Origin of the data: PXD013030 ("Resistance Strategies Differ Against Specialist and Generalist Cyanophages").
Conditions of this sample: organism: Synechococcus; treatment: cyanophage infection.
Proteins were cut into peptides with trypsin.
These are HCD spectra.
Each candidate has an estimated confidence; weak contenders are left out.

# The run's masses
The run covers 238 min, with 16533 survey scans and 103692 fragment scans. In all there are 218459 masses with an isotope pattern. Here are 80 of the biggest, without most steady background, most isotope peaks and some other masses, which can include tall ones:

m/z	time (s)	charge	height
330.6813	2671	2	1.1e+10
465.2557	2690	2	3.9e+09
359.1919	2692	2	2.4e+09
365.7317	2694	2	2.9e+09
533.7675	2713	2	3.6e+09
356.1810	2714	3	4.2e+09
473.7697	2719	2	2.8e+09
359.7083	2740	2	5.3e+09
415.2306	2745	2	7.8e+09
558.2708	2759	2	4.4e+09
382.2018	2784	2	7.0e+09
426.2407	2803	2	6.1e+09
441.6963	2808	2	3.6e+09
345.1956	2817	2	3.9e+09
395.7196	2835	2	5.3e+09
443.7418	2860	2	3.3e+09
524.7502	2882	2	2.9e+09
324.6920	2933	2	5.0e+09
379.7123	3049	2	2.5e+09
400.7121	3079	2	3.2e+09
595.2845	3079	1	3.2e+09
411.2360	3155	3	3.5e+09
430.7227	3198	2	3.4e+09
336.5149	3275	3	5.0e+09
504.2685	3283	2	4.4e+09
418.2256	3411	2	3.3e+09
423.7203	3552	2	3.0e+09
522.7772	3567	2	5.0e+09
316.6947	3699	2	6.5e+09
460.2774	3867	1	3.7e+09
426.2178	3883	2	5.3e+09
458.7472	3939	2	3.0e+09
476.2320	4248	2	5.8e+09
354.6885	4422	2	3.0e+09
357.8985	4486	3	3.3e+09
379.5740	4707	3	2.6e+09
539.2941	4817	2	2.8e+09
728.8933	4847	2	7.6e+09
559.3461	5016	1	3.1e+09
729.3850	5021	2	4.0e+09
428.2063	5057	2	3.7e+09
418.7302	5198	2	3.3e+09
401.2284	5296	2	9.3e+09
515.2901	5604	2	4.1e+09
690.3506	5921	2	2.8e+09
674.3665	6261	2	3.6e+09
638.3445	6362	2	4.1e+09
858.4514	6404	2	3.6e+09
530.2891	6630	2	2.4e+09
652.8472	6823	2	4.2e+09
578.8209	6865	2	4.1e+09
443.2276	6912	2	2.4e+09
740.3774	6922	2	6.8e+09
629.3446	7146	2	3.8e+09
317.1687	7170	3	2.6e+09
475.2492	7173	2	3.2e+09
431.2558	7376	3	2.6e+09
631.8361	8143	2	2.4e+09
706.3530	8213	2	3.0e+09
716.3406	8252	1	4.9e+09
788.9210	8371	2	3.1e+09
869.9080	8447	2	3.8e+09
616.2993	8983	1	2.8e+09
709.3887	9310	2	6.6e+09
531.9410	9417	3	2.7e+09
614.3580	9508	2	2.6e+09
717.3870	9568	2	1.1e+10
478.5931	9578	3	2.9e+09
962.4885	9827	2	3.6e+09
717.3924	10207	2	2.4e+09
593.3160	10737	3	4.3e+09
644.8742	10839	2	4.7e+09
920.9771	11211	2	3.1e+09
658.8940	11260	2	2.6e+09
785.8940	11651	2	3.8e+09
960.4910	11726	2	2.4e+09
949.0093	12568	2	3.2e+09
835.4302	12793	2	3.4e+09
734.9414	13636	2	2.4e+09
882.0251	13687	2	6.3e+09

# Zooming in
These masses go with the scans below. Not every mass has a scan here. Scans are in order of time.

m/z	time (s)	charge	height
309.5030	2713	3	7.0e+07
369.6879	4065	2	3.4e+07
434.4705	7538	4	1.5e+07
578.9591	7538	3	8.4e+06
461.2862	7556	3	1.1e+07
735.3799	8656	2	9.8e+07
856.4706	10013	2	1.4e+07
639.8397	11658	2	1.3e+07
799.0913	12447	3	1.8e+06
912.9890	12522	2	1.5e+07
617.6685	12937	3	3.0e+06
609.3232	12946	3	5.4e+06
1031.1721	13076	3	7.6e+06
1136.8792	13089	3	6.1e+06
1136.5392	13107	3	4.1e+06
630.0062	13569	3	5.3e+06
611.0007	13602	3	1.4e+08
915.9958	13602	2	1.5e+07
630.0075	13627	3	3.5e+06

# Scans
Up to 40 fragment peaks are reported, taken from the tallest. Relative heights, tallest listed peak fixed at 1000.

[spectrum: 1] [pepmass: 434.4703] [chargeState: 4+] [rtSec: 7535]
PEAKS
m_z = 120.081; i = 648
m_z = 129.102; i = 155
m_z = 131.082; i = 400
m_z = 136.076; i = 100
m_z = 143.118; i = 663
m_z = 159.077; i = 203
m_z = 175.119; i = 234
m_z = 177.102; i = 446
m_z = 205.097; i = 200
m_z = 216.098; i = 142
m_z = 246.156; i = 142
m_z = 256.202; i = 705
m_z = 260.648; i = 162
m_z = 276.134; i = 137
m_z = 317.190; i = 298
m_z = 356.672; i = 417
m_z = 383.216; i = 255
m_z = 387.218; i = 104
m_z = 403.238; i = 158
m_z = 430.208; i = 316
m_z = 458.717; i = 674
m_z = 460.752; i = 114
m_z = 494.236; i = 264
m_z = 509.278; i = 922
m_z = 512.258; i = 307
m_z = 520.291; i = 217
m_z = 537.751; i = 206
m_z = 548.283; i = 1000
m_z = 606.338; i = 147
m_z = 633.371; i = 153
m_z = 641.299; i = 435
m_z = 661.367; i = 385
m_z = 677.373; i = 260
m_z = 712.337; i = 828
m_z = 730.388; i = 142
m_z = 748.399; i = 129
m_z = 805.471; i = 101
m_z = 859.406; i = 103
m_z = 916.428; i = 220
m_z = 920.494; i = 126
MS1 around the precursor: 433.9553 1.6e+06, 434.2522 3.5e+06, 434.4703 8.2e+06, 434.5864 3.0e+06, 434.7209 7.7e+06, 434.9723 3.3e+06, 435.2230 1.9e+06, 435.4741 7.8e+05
Annotation:
175.119  y1 +R
246.156  y2 +A
383.216  y3 +H
512.258  y4 +E
641.299  y5 +E
712.337  y6 +A
356.672  y6++
859.406  y7 +F
430.208  y7++
916.428  y8 +G
458.717  y8++
494.236  y9++ +A
537.751  y10++ +S
548.283  b4
661.367  b5 +L
748.399  b6 +S
730.388  b6-H2O
520.291  a4
633.371  a5
131.082  internal SA-CO
159.077  internal SA
177.102  internal GF-CO
205.097  internal GF
216.098  internal SAG
276.134  internal AGF
120.081  Imm-F
136.076  Imm-Y
Ranking:
1. YRDLLSAGFAEEHAR, confident

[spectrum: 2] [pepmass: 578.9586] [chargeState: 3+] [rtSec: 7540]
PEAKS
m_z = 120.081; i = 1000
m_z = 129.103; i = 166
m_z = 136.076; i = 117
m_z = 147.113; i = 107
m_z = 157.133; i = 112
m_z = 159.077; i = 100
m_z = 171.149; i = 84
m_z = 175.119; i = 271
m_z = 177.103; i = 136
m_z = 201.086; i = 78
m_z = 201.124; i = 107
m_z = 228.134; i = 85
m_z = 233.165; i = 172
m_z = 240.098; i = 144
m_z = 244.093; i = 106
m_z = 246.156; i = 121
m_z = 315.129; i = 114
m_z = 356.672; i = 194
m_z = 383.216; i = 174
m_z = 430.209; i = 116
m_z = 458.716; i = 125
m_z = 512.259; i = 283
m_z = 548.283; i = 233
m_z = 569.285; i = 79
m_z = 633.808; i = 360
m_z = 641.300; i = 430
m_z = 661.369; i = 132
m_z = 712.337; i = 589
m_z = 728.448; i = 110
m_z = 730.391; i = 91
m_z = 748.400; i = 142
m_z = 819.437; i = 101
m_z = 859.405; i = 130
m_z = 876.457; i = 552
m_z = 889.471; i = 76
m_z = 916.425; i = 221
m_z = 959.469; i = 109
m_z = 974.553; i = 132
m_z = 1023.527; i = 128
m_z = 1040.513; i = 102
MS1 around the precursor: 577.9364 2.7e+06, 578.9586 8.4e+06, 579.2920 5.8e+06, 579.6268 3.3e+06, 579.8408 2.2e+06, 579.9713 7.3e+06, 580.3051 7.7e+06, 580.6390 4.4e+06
Same neutral mass as scan 1, in a different charge state and at about the same time. Shared peaks include that scan's y4, y5, y6, y6++, y7, y7++, y8 and y8++.
Annotation:
175.119  y1 +R
246.156  y2 +A
383.216  y3 +H
512.259  y4 +E
641.300  y5 +E
712.337  y6 +A
356.672  y6++
859.405  y7 +F
430.209  y7++
916.425  y8 +G
458.716  y8++
548.283  b4
661.369  b5 +L
748.400  b6 +S
819.437  b7 +A
876.457  b8 +G
1023.527  b9 +F
730.391  b6-H2O
159.077  internal SA
201.086  internal AE
201.124  internal LS
120.081  Imm-F
136.076  Imm-Y
Ranking:
1. YRDLLSAGFAEEHAR, confident

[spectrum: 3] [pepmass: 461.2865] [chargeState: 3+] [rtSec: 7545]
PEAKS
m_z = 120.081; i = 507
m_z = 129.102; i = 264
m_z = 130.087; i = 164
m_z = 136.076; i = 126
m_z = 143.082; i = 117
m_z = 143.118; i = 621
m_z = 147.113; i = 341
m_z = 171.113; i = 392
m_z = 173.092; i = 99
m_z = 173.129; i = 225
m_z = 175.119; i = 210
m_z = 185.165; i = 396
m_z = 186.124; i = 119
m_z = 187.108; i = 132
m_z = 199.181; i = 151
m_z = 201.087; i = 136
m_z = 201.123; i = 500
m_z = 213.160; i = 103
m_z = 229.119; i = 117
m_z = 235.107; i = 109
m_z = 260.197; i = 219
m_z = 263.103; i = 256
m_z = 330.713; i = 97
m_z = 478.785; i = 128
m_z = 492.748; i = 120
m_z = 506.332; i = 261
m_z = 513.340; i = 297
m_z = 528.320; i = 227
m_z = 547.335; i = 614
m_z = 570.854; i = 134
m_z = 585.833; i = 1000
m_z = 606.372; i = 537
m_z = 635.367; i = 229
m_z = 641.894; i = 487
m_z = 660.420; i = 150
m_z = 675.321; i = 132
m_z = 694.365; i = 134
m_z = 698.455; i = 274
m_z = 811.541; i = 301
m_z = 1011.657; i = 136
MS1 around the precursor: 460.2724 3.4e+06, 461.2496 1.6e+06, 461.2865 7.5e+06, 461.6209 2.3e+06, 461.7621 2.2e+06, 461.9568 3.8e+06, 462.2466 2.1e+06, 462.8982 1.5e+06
Annotation:
147.113  y1 +K
260.197  y2 +I
513.340  y5 +GPV
698.455  y6 +K[Carbamidomethyl]
811.541  y7 +L
1011.657  y9 +SI
506.332  y9++
570.854  y10++ +E
606.372  y11++ +A
641.894  y12++ +A
171.113  b2 +VA
129.102  y1-H2O
130.087  y1-NH3
143.118  a2
Ranking:
1. VAAESILK[Carbamidomethyl]GPVIK, likely

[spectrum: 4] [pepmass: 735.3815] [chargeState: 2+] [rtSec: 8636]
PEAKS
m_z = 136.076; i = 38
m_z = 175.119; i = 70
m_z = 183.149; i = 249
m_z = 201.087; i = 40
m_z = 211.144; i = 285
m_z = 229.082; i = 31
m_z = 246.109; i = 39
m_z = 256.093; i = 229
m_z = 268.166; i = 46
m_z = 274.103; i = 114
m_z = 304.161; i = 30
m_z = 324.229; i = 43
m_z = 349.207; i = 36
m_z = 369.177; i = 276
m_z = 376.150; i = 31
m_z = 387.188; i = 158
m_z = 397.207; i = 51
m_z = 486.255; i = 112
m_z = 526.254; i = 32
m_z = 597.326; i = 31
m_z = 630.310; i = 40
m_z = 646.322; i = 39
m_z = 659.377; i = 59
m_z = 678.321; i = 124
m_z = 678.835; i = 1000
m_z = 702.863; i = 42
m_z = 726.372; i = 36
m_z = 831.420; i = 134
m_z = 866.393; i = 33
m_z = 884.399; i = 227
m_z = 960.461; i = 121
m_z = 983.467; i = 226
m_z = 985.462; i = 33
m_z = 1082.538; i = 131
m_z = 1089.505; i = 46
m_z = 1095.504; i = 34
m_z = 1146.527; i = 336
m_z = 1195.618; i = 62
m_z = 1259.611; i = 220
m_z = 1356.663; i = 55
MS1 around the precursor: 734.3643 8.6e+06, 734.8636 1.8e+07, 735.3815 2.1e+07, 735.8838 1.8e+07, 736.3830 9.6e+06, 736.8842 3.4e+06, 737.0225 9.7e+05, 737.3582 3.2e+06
Annotation:
175.119  y1 +R
304.161  y2 +E
659.377  y5 +ELI
831.420  y7 +GD
960.461  y8 +E
1089.505  y9 +E
1146.527  y10 +G
1259.611  y11 +L
630.310  y11++
1356.663  y12 +P
678.835  y12++
211.144  b2 +IP
324.229  b3 +L
183.149  a2
726.372  precursor-H2O++
268.166  internal PLG
397.207  internal PLGE
526.254  internal PLGEE
Ranking:
1. IPLGEEGDELIER, confident

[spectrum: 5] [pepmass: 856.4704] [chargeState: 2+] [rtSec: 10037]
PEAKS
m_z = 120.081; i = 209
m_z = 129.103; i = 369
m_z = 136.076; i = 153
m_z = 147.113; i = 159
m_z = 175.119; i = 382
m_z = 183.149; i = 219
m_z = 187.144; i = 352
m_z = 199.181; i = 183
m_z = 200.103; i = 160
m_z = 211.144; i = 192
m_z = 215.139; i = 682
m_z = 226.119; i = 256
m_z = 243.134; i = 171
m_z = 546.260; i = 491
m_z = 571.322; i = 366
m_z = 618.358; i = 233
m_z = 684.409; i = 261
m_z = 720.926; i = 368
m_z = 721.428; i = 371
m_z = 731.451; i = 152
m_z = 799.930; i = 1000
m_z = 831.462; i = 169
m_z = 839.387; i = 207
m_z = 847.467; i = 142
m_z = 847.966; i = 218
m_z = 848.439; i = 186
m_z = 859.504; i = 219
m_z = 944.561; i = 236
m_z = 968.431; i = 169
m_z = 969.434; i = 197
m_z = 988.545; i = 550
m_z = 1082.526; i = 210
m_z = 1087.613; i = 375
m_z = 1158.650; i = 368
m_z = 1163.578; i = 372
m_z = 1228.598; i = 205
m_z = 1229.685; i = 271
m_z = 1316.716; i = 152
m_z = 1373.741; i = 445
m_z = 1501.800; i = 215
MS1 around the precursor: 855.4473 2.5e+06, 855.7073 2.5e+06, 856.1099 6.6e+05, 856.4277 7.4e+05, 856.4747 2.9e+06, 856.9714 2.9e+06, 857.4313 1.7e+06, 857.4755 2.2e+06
Annotation:
175.119  y1 +R
618.358  y6
859.504  y8 +QL
988.545  y9 +E
1087.613  y10 +V
1158.650  y11 +A
1229.685  y12 +A
1316.716  y13 +S
1373.741  y14 +G
1501.800  y15 +Q
799.930  y16++ +P
211.144  b2 +LP
183.149  a2
847.467  precursor-H2O++
847.966  precursor-NH3++
226.119  internal PQ
Ranking:
1. LPQGSAAVEQLSSGVLR, confident

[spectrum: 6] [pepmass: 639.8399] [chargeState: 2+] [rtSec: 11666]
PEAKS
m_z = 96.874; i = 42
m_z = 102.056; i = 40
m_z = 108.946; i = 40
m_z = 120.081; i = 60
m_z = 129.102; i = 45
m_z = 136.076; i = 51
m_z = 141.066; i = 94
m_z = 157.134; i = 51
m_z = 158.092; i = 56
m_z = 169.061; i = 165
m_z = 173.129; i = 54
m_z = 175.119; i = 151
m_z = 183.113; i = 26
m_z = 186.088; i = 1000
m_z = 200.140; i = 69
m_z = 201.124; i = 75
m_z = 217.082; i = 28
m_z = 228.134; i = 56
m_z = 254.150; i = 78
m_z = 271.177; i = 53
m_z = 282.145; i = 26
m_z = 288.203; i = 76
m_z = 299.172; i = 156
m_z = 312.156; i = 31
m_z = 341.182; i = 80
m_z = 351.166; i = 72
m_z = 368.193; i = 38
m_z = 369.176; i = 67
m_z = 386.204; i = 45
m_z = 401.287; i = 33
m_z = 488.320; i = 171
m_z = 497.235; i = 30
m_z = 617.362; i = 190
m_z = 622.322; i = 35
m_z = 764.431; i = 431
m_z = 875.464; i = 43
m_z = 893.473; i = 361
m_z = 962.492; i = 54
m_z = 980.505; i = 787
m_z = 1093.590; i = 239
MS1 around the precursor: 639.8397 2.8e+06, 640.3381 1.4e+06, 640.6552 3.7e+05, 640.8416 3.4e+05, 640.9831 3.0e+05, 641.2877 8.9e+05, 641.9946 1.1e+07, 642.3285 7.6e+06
Annotation:
175.119  y1 +R
288.203  y2 +L
401.287  y3 +L
488.320  y4 +S
617.362  y5 +E
764.431  y6 +F
893.473  y7 +E
980.505  y8 +S
1093.590  y9 +L
186.088  b2 +AN
299.172  b3 +L
386.204  b4 +S
875.464  y7-H2O
962.492  y8-H2O
169.061  b2-NH3
282.145  b3-NH3
368.193  b4-H2O
369.176  b4-NH3
497.235  b5-H2O
158.092  a2
271.177  a3
173.129  internal LS-CO
183.113  internal LS-H2O
200.140  internal NL-CO
201.124  internal LS
217.082  internal SE
228.134  internal NL
102.056  Imm-E
120.081  Imm-F
Ranking:
1. ANLSEFESLLR, confident

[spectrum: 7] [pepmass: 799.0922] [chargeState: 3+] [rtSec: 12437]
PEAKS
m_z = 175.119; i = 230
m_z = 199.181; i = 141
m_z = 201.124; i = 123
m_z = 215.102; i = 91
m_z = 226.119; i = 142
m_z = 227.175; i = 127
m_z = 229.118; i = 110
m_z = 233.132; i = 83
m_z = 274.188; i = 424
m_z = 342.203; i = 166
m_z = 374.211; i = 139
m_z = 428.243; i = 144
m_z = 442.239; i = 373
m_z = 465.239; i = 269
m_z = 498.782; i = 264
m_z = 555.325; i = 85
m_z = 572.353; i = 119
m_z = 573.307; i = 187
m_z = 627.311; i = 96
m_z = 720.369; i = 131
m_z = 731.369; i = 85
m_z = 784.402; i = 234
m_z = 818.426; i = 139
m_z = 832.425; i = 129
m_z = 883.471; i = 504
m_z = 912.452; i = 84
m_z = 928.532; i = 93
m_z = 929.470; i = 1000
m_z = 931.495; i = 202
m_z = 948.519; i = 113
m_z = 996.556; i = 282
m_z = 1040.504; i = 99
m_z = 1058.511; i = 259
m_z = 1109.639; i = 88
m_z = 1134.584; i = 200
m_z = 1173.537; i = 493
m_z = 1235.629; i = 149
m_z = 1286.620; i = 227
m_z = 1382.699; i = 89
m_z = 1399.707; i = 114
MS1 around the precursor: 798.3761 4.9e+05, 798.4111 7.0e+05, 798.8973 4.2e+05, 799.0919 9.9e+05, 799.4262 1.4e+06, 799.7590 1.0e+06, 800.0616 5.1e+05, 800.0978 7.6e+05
Annotation:
175.119  y1 +R
274.188  y2 +V
731.369  y6
832.425  y7 +T
929.470  y8 +P
465.239  y8++
1058.511  y9 +E
1173.537  y10 +D
1286.620  y11 +L
1399.707  y12 +L
374.211  b3 +M[Oxidation]LI
573.307  b5 +QA
784.402  b7 +PN
883.471  b8 +V
996.556  b9 +L
1109.639  b10 +L
1040.504  y9-H2O
233.132  a2
199.181  internal LI-CO
201.124  internal LD-CO
215.102  internal DV
227.175  internal LI
229.118  internal LD
342.203  internal LLD
Ranking:
1. M[Oxidation]LIQAPNVLLLDEPTNDLDVR, confident

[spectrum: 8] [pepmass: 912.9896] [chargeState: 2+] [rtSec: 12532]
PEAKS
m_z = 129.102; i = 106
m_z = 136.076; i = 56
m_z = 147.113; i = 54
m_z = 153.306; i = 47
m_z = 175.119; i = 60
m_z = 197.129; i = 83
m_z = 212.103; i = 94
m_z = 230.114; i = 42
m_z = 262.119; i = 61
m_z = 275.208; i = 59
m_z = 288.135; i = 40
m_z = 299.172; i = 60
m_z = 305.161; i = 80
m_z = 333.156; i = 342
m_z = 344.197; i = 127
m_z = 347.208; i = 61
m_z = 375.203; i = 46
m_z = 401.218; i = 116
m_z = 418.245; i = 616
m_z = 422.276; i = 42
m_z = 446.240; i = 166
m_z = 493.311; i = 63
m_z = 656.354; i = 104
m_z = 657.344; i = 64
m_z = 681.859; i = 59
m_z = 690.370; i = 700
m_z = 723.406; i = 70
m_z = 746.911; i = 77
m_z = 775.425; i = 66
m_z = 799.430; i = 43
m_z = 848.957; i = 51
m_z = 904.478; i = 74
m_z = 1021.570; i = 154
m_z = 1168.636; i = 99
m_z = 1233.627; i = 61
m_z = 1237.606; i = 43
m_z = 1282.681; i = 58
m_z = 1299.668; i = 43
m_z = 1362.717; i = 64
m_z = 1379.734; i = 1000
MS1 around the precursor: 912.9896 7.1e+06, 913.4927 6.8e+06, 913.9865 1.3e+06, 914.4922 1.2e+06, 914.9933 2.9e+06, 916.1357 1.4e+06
Annotation:
147.113  y1 +K
275.208  y2 +K
422.276  y3 +F
493.311  y4 +A
723.406  y6 +TE
1021.570  y9 +GQL
1168.636  y10 +F
1282.681  y11 +N
1379.734  y12 +P
690.370  y12++
746.911  y13++ +L
775.425  y14++ +G
848.957  y15++ +F
333.156  b4
446.240  b5 +L
129.102  y1-H2O
1362.717  y12-NH3
681.859  y12-NH3++
305.161  a4
418.245  a5
904.478  precursor-NH3++
212.103  internal PN
262.119  internal NF
299.172  internal GQL
347.208  internal AFK
375.203  internal GFGL
Ranking:
1. AGFGLPNFGQLTEAFKK, confident

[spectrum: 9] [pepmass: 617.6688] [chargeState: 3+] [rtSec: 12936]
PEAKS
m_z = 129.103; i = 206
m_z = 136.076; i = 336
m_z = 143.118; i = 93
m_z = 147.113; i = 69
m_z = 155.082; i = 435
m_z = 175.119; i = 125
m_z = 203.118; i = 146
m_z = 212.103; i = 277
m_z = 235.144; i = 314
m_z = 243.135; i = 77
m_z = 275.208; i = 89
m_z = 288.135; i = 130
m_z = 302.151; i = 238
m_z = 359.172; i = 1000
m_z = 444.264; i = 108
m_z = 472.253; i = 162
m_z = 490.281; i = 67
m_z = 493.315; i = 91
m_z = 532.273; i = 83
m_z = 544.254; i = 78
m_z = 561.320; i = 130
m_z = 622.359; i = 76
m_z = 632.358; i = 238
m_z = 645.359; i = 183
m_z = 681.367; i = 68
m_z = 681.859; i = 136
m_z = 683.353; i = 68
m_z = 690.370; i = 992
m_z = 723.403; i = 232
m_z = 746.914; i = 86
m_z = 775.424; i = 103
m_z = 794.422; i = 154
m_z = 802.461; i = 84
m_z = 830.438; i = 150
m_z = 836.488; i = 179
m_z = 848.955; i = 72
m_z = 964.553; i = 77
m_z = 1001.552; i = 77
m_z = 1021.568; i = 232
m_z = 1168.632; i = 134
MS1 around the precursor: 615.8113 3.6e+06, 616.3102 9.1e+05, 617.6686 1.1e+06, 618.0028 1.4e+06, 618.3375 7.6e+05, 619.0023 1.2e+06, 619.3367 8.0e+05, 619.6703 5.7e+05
Against scan 8, this peptide measures about 26.02 Da heavier. Recurring here: scan 8's y4, y6, y9, y10, y12++, y13++, y14++ and y15++. Moved by the same mass: scan 8's b4 to 359.172, b5 to 472.253.
Annotation:
147.113  y1 +K
275.208  y2 +K
493.315  y4 +AF
622.359  y5 +E
723.403  y6 +T
836.488  y7 +L
964.553  y8 +Q
1021.568  y9 +G
1168.632  y10 +F
690.370  y12++ +PN
746.914  y13++ +L
775.424  y14++ +G
848.955  y15++ +F
155.082  b2 +[Delta:H(2)C(2)]-AG
302.151  b3 +F
359.172  b4 +G
472.253  b5 +L
683.353  b7 +PN
129.103  y1-H2O
681.367  y12-H2O++
681.859  y12-NH3++
444.264  a5
212.103  internal PN
544.254  internal PNFGQ
Ranking:
1. [Delta:H(2)C(2)]-AGFGLPNFGQLTEAFKK, probable

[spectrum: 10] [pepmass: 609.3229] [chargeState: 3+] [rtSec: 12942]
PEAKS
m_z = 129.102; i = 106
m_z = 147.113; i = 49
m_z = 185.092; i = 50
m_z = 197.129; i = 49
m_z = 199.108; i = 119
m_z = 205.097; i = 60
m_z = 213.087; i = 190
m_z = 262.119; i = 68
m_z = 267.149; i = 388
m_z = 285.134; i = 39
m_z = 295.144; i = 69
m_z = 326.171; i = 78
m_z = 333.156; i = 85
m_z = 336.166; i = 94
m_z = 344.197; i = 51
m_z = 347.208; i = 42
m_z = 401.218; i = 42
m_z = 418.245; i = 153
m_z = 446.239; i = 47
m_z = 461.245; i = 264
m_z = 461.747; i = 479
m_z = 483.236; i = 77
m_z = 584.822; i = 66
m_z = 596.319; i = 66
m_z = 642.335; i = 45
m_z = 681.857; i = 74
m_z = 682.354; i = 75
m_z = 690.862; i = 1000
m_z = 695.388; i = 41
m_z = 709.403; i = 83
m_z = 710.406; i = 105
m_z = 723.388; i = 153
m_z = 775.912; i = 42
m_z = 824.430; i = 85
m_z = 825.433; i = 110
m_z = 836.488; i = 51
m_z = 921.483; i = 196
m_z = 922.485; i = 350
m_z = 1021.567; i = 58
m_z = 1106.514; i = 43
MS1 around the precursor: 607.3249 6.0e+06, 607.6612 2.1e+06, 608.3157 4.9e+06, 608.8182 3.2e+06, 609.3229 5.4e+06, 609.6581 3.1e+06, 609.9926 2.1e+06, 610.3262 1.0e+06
Relative to scan 8, the neutral mass is about 0.98 Da heavier. The peaks in common include scan 8's b4, b5, y1 and y9. Moved by the same mass, divided by the ion's charge: that scan's y12++ to 690.862, y14++ to 775.912.
Annotation:
147.113  y1 +K
836.488  y7
1021.567  y9 +GQ
584.822  y10++ +F
642.335  y11++ +N[Deamidated]
690.862  y12++ +P
775.912  y14++ +GL
333.156  b4
446.239  b5 +L
129.102  y1-H2O
681.857  y12-H2O++
682.354  y12-NH3++
418.245  a5
262.119  internal GFG
326.171  internal LPN[Deamidated]
347.208  internal AFK
Ranking:
1. AGFGLPN[Deamidated]FGQLTEAFKK, confident

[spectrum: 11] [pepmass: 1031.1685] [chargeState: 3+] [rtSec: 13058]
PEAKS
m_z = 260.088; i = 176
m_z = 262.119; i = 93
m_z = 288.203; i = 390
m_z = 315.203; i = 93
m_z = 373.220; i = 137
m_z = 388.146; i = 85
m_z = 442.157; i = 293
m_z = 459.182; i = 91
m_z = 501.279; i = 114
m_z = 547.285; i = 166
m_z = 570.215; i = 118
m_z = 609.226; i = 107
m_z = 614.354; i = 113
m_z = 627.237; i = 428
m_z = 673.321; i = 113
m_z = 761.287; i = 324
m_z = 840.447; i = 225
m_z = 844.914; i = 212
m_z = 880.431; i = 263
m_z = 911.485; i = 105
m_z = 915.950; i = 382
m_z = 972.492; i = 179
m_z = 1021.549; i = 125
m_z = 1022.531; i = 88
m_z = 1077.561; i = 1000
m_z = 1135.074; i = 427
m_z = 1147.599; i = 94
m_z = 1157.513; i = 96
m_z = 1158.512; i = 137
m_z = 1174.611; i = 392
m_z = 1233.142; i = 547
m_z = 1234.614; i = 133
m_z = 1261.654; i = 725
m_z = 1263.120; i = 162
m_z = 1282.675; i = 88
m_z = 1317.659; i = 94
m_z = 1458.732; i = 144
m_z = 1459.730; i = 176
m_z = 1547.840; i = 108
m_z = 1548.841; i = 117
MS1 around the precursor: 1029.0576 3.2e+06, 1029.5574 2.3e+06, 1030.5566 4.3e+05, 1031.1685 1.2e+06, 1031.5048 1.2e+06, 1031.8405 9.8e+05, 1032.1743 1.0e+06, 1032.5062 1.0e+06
Annotation:
288.203  y2 +IR
547.285  y5 +SGD
844.914  y15++
880.431  y16++ +A
915.950  y17++ +A
972.492  y18++ +L
1077.561  y20++ +PL
1135.074  y21++ +D
1233.142  y23++ +PV
1261.654  y24++ +G
442.157  b5
570.215  b6 +Q
627.237  b7 +G
609.226  b7-H2O
260.088  internal SGD
388.146  internal SGDQ
Ranking:
1. [Gln->pyro-Glu]-QASGDQGPVDPLLAAGSWRPC[Carbamidomethyl]VLADSGDIR, probable

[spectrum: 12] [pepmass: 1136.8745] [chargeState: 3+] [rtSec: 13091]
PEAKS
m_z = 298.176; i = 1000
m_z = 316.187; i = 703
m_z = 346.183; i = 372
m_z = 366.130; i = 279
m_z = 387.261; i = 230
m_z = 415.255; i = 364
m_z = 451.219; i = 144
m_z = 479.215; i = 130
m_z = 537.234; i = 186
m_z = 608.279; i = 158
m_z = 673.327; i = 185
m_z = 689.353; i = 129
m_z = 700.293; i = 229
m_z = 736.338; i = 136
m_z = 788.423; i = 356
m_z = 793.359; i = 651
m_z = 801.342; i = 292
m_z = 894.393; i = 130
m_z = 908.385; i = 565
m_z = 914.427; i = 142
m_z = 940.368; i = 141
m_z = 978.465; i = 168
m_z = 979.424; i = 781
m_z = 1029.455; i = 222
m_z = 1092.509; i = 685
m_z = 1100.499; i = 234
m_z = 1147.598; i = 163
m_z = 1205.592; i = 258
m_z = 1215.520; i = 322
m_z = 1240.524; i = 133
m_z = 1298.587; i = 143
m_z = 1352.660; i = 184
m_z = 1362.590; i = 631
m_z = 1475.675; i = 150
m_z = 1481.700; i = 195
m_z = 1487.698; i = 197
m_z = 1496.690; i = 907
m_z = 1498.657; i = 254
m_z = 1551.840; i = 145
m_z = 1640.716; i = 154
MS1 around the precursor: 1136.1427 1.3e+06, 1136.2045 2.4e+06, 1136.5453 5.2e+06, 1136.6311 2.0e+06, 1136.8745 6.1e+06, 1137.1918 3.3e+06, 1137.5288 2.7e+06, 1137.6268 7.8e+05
Annotation:
346.183  y3 +GNR
608.279  y5 +FD
736.338  y7 +GA
793.359  y8 +G
908.385  y9 +D
979.424  y10 +A
1092.509  y11 +L
1205.592  y12 +I
1352.660  y13 +F
1481.700  y14 +E
1496.690  y31++
316.187  b3 +TTL
415.255  b4 +V
298.176  b3-H2O
387.261  a4
Ranking:
1. TTLVPSTSSGNHGDGTAAGTIEFILADGGAFDGNR as its M+2 isotope, likely
2. TTLVPSTSSGN[Deamidated]HGDGTAAGTIEFILADGGAFDGNR as its M+1 isotope, unlikely
Either deamidation, or the instrument picked a heavier isotope.

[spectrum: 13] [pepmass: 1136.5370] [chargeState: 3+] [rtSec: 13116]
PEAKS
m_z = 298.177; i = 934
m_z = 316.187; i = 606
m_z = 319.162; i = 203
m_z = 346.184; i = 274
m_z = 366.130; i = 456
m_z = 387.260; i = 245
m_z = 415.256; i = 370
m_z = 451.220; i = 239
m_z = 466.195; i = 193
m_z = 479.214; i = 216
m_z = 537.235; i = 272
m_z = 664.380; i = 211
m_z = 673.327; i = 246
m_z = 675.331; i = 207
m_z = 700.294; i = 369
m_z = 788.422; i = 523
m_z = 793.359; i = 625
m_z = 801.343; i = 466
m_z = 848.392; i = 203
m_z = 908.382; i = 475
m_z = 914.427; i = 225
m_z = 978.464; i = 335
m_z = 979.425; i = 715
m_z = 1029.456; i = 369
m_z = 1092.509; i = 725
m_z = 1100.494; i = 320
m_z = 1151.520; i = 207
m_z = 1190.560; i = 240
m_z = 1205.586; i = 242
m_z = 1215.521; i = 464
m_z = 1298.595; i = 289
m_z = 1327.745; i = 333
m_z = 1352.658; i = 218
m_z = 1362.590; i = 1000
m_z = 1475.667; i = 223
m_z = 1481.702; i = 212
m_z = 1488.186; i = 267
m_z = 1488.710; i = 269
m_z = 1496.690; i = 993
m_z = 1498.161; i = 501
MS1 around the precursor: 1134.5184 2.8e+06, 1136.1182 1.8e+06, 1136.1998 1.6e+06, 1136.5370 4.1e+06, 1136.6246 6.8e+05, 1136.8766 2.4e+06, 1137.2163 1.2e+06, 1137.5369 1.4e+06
Annotation:
346.184  y3 +GNR
793.359  y8
908.382  y9 +D
979.425  y10 +A
1092.509  y11 +L
1205.586  y12 +I
1352.658  y13 +F
1481.702  y14 +E
1496.690  y31++
316.187  b3 +TTL
415.256  b4 +V
1488.186  y31-NH3++
298.177  b3-H2O
387.260  a4
Ranking:
1. TTLVPSTSSGNHGDGTAAGTIEFILADGGAFDGNR as its M+1 isotope, possible
2. TTLVPSTSSGN[Deamidated]HGDGTAAGTIEFILADGGAFDGNR, unlikely
Either deamidation, or the instrument picked a heavier isotope.

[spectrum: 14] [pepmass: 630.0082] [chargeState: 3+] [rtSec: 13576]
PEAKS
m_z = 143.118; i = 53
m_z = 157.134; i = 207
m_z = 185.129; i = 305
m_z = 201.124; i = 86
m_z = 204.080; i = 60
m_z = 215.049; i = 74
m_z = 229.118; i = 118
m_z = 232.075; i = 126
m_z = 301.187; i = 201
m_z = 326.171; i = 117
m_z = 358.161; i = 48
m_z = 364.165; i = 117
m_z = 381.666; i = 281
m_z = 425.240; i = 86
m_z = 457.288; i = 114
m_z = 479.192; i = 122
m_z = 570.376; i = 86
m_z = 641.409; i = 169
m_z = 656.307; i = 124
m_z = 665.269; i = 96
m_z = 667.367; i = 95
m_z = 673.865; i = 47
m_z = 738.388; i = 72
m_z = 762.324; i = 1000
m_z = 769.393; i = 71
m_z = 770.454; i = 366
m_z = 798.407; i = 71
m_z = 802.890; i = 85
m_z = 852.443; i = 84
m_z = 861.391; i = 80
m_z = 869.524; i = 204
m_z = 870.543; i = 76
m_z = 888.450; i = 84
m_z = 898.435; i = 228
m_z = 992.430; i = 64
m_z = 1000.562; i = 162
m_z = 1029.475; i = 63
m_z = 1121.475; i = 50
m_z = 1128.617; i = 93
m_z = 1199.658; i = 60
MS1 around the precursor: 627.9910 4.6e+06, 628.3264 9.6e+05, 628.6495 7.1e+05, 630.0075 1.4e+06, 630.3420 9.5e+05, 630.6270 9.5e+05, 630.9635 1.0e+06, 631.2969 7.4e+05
Annotation: no ion series assigned
Ranking: none found

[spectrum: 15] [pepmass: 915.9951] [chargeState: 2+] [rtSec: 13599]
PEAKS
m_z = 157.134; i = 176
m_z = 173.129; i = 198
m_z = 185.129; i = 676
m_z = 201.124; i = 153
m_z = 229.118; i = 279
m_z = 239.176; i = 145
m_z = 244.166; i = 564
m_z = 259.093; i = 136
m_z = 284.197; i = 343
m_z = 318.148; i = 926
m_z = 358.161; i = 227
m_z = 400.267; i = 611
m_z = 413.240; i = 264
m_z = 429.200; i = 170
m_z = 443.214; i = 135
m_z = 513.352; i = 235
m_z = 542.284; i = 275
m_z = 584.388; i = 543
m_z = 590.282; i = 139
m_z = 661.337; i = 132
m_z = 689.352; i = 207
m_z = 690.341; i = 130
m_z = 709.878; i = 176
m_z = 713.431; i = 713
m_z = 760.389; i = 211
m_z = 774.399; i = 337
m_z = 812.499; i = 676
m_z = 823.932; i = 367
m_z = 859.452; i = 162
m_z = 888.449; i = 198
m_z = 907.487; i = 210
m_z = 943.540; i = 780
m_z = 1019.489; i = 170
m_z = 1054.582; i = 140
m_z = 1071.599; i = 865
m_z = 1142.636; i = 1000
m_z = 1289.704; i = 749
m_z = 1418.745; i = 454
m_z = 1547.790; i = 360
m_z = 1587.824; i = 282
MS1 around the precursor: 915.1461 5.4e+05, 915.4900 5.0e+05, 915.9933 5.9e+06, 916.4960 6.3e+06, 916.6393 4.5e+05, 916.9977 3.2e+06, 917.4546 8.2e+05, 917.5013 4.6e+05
Annotation:
244.166  y2 +PK
400.267  y3 +R
513.352  y4 +L
584.388  y5 +A
713.431  y6 +E
812.499  y7 +V
943.540  y8 +M
1071.599  y9 +Q
1142.636  y10 +A
1289.704  y11 +F
1418.745  y12 +E
709.878  y12++
1547.790  y13 +E
774.399  y13++
823.932  y14++ +V
859.452  y15++ +A
185.129  b2 +LA
284.197  b3 +V
413.240  b4 +E
542.284  b5 +E
689.352  b6 +F
760.389  b7 +A
888.449  b8 +Q
1019.489  b9 +M
1587.824  b14
1054.582  y9-NH3
157.134  a2
907.487  precursor-NH3++
201.124  internal VE-CO
229.118  internal VE
259.093  internal EE
358.161  internal VEE
429.200  internal AVEE
Ranking:
1. LAVEEFAQMVEALRPK, confident

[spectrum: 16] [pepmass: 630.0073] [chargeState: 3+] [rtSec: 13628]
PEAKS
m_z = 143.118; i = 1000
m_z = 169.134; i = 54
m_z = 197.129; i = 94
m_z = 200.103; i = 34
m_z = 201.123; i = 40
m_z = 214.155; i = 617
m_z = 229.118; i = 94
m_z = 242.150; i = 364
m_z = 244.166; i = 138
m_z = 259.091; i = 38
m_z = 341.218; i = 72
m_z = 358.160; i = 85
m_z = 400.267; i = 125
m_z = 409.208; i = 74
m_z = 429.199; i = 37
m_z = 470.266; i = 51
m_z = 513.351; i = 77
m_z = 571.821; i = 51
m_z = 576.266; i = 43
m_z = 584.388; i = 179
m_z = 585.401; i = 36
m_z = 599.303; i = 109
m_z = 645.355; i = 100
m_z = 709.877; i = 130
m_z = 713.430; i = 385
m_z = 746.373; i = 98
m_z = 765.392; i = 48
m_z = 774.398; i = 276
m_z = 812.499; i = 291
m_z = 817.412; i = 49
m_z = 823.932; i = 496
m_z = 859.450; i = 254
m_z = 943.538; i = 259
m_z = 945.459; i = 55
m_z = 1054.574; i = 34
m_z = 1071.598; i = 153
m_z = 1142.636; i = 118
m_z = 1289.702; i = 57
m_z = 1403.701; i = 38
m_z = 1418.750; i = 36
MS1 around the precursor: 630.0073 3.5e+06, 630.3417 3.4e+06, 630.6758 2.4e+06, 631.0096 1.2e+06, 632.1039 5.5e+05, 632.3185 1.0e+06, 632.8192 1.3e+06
Relative to scan 15, the neutral mass is about 57.02 Da heavier. Shared peaks include scan 15's y9, y10, y11, y12, y12++, y13++, y14++ and y15++. Shifted by that mass: that scan's b2 to 242.150, b3 to 341.218, b4 to 470.266, b5 to 599.303, b6 to 746.373.
Annotation:
244.166  y2 +PK
400.267  y3 +R
513.351  y4 +L
584.388  y5 +A
713.430  y6 +E
812.499  y7 +V
943.538  y8 +M
1071.598  y9 +Q
1142.636  y10 +A
571.821  y10++
1289.702  y11 +F
645.355  y11++
1418.750  y12 +E
709.877  y12++
774.398  y13++ +E
823.932  y14++ +V
859.450  y15++ +A
242.150  b2 +[Carbamidomethyl]-LA
341.218  b3 +V
470.266  b4 +E
599.303  b5 +E
746.373  b6 +F
817.412  b7 +A
945.459  b8 +Q
1054.574  y9-NH3
765.392  y13-H2O++
143.118  a1
214.155  a2
200.103  internal AQ
201.123  internal VE-CO
229.118  internal VE
259.091  internal EE
358.160  internal VEE
429.199  internal AVEE
Ranking:
1. [Carbamidomethyl]-LAVEEFAQMVEALRPK, probable

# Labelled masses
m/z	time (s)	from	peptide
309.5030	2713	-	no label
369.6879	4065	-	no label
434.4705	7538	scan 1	YRDLLSAGFAEEHAR
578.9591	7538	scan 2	YRDLLSAGFAEEHAR
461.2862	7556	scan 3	VAAESILK[Carbamidomethyl]GPVIK (uncertain)
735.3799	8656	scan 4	IPLGEEGDELIER
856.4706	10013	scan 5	LPQGSAAVEQLSSGVLR
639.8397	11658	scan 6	ANLSEFESLLR
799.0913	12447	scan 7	M[Oxidation]LIQAPNVLLLDEPTNDLDVR
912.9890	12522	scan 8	AGFGLPNFGQLTEAFKK
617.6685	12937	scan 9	[Delta:H(2)C(2)]-AGFGLPNFGQLTEAFKK
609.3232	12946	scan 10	AGFGLPN[Deamidated]FGQLTEAFKK
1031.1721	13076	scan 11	[Gln->pyro-Glu]-QASGDQGPVDPLLAAGSWRPC[Carbamidomethyl]VLADSGDIR
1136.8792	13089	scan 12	TTLVPSTSSGNHGDGTAAGTIEFILADGGAFDGNR as its M+2 isotope (uncertain)
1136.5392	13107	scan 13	TTLVPSTSSGNHGDGTAAGTIEFILADGGAFDGNR as its M+1 isotope (uncertain)
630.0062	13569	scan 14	no label
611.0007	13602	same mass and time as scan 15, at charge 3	LAVEEFAQMVEALRPK
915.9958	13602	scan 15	LAVEEFAQMVEALRPK
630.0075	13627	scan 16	[Carbamidomethyl]-LAVEEFAQMVEALRPK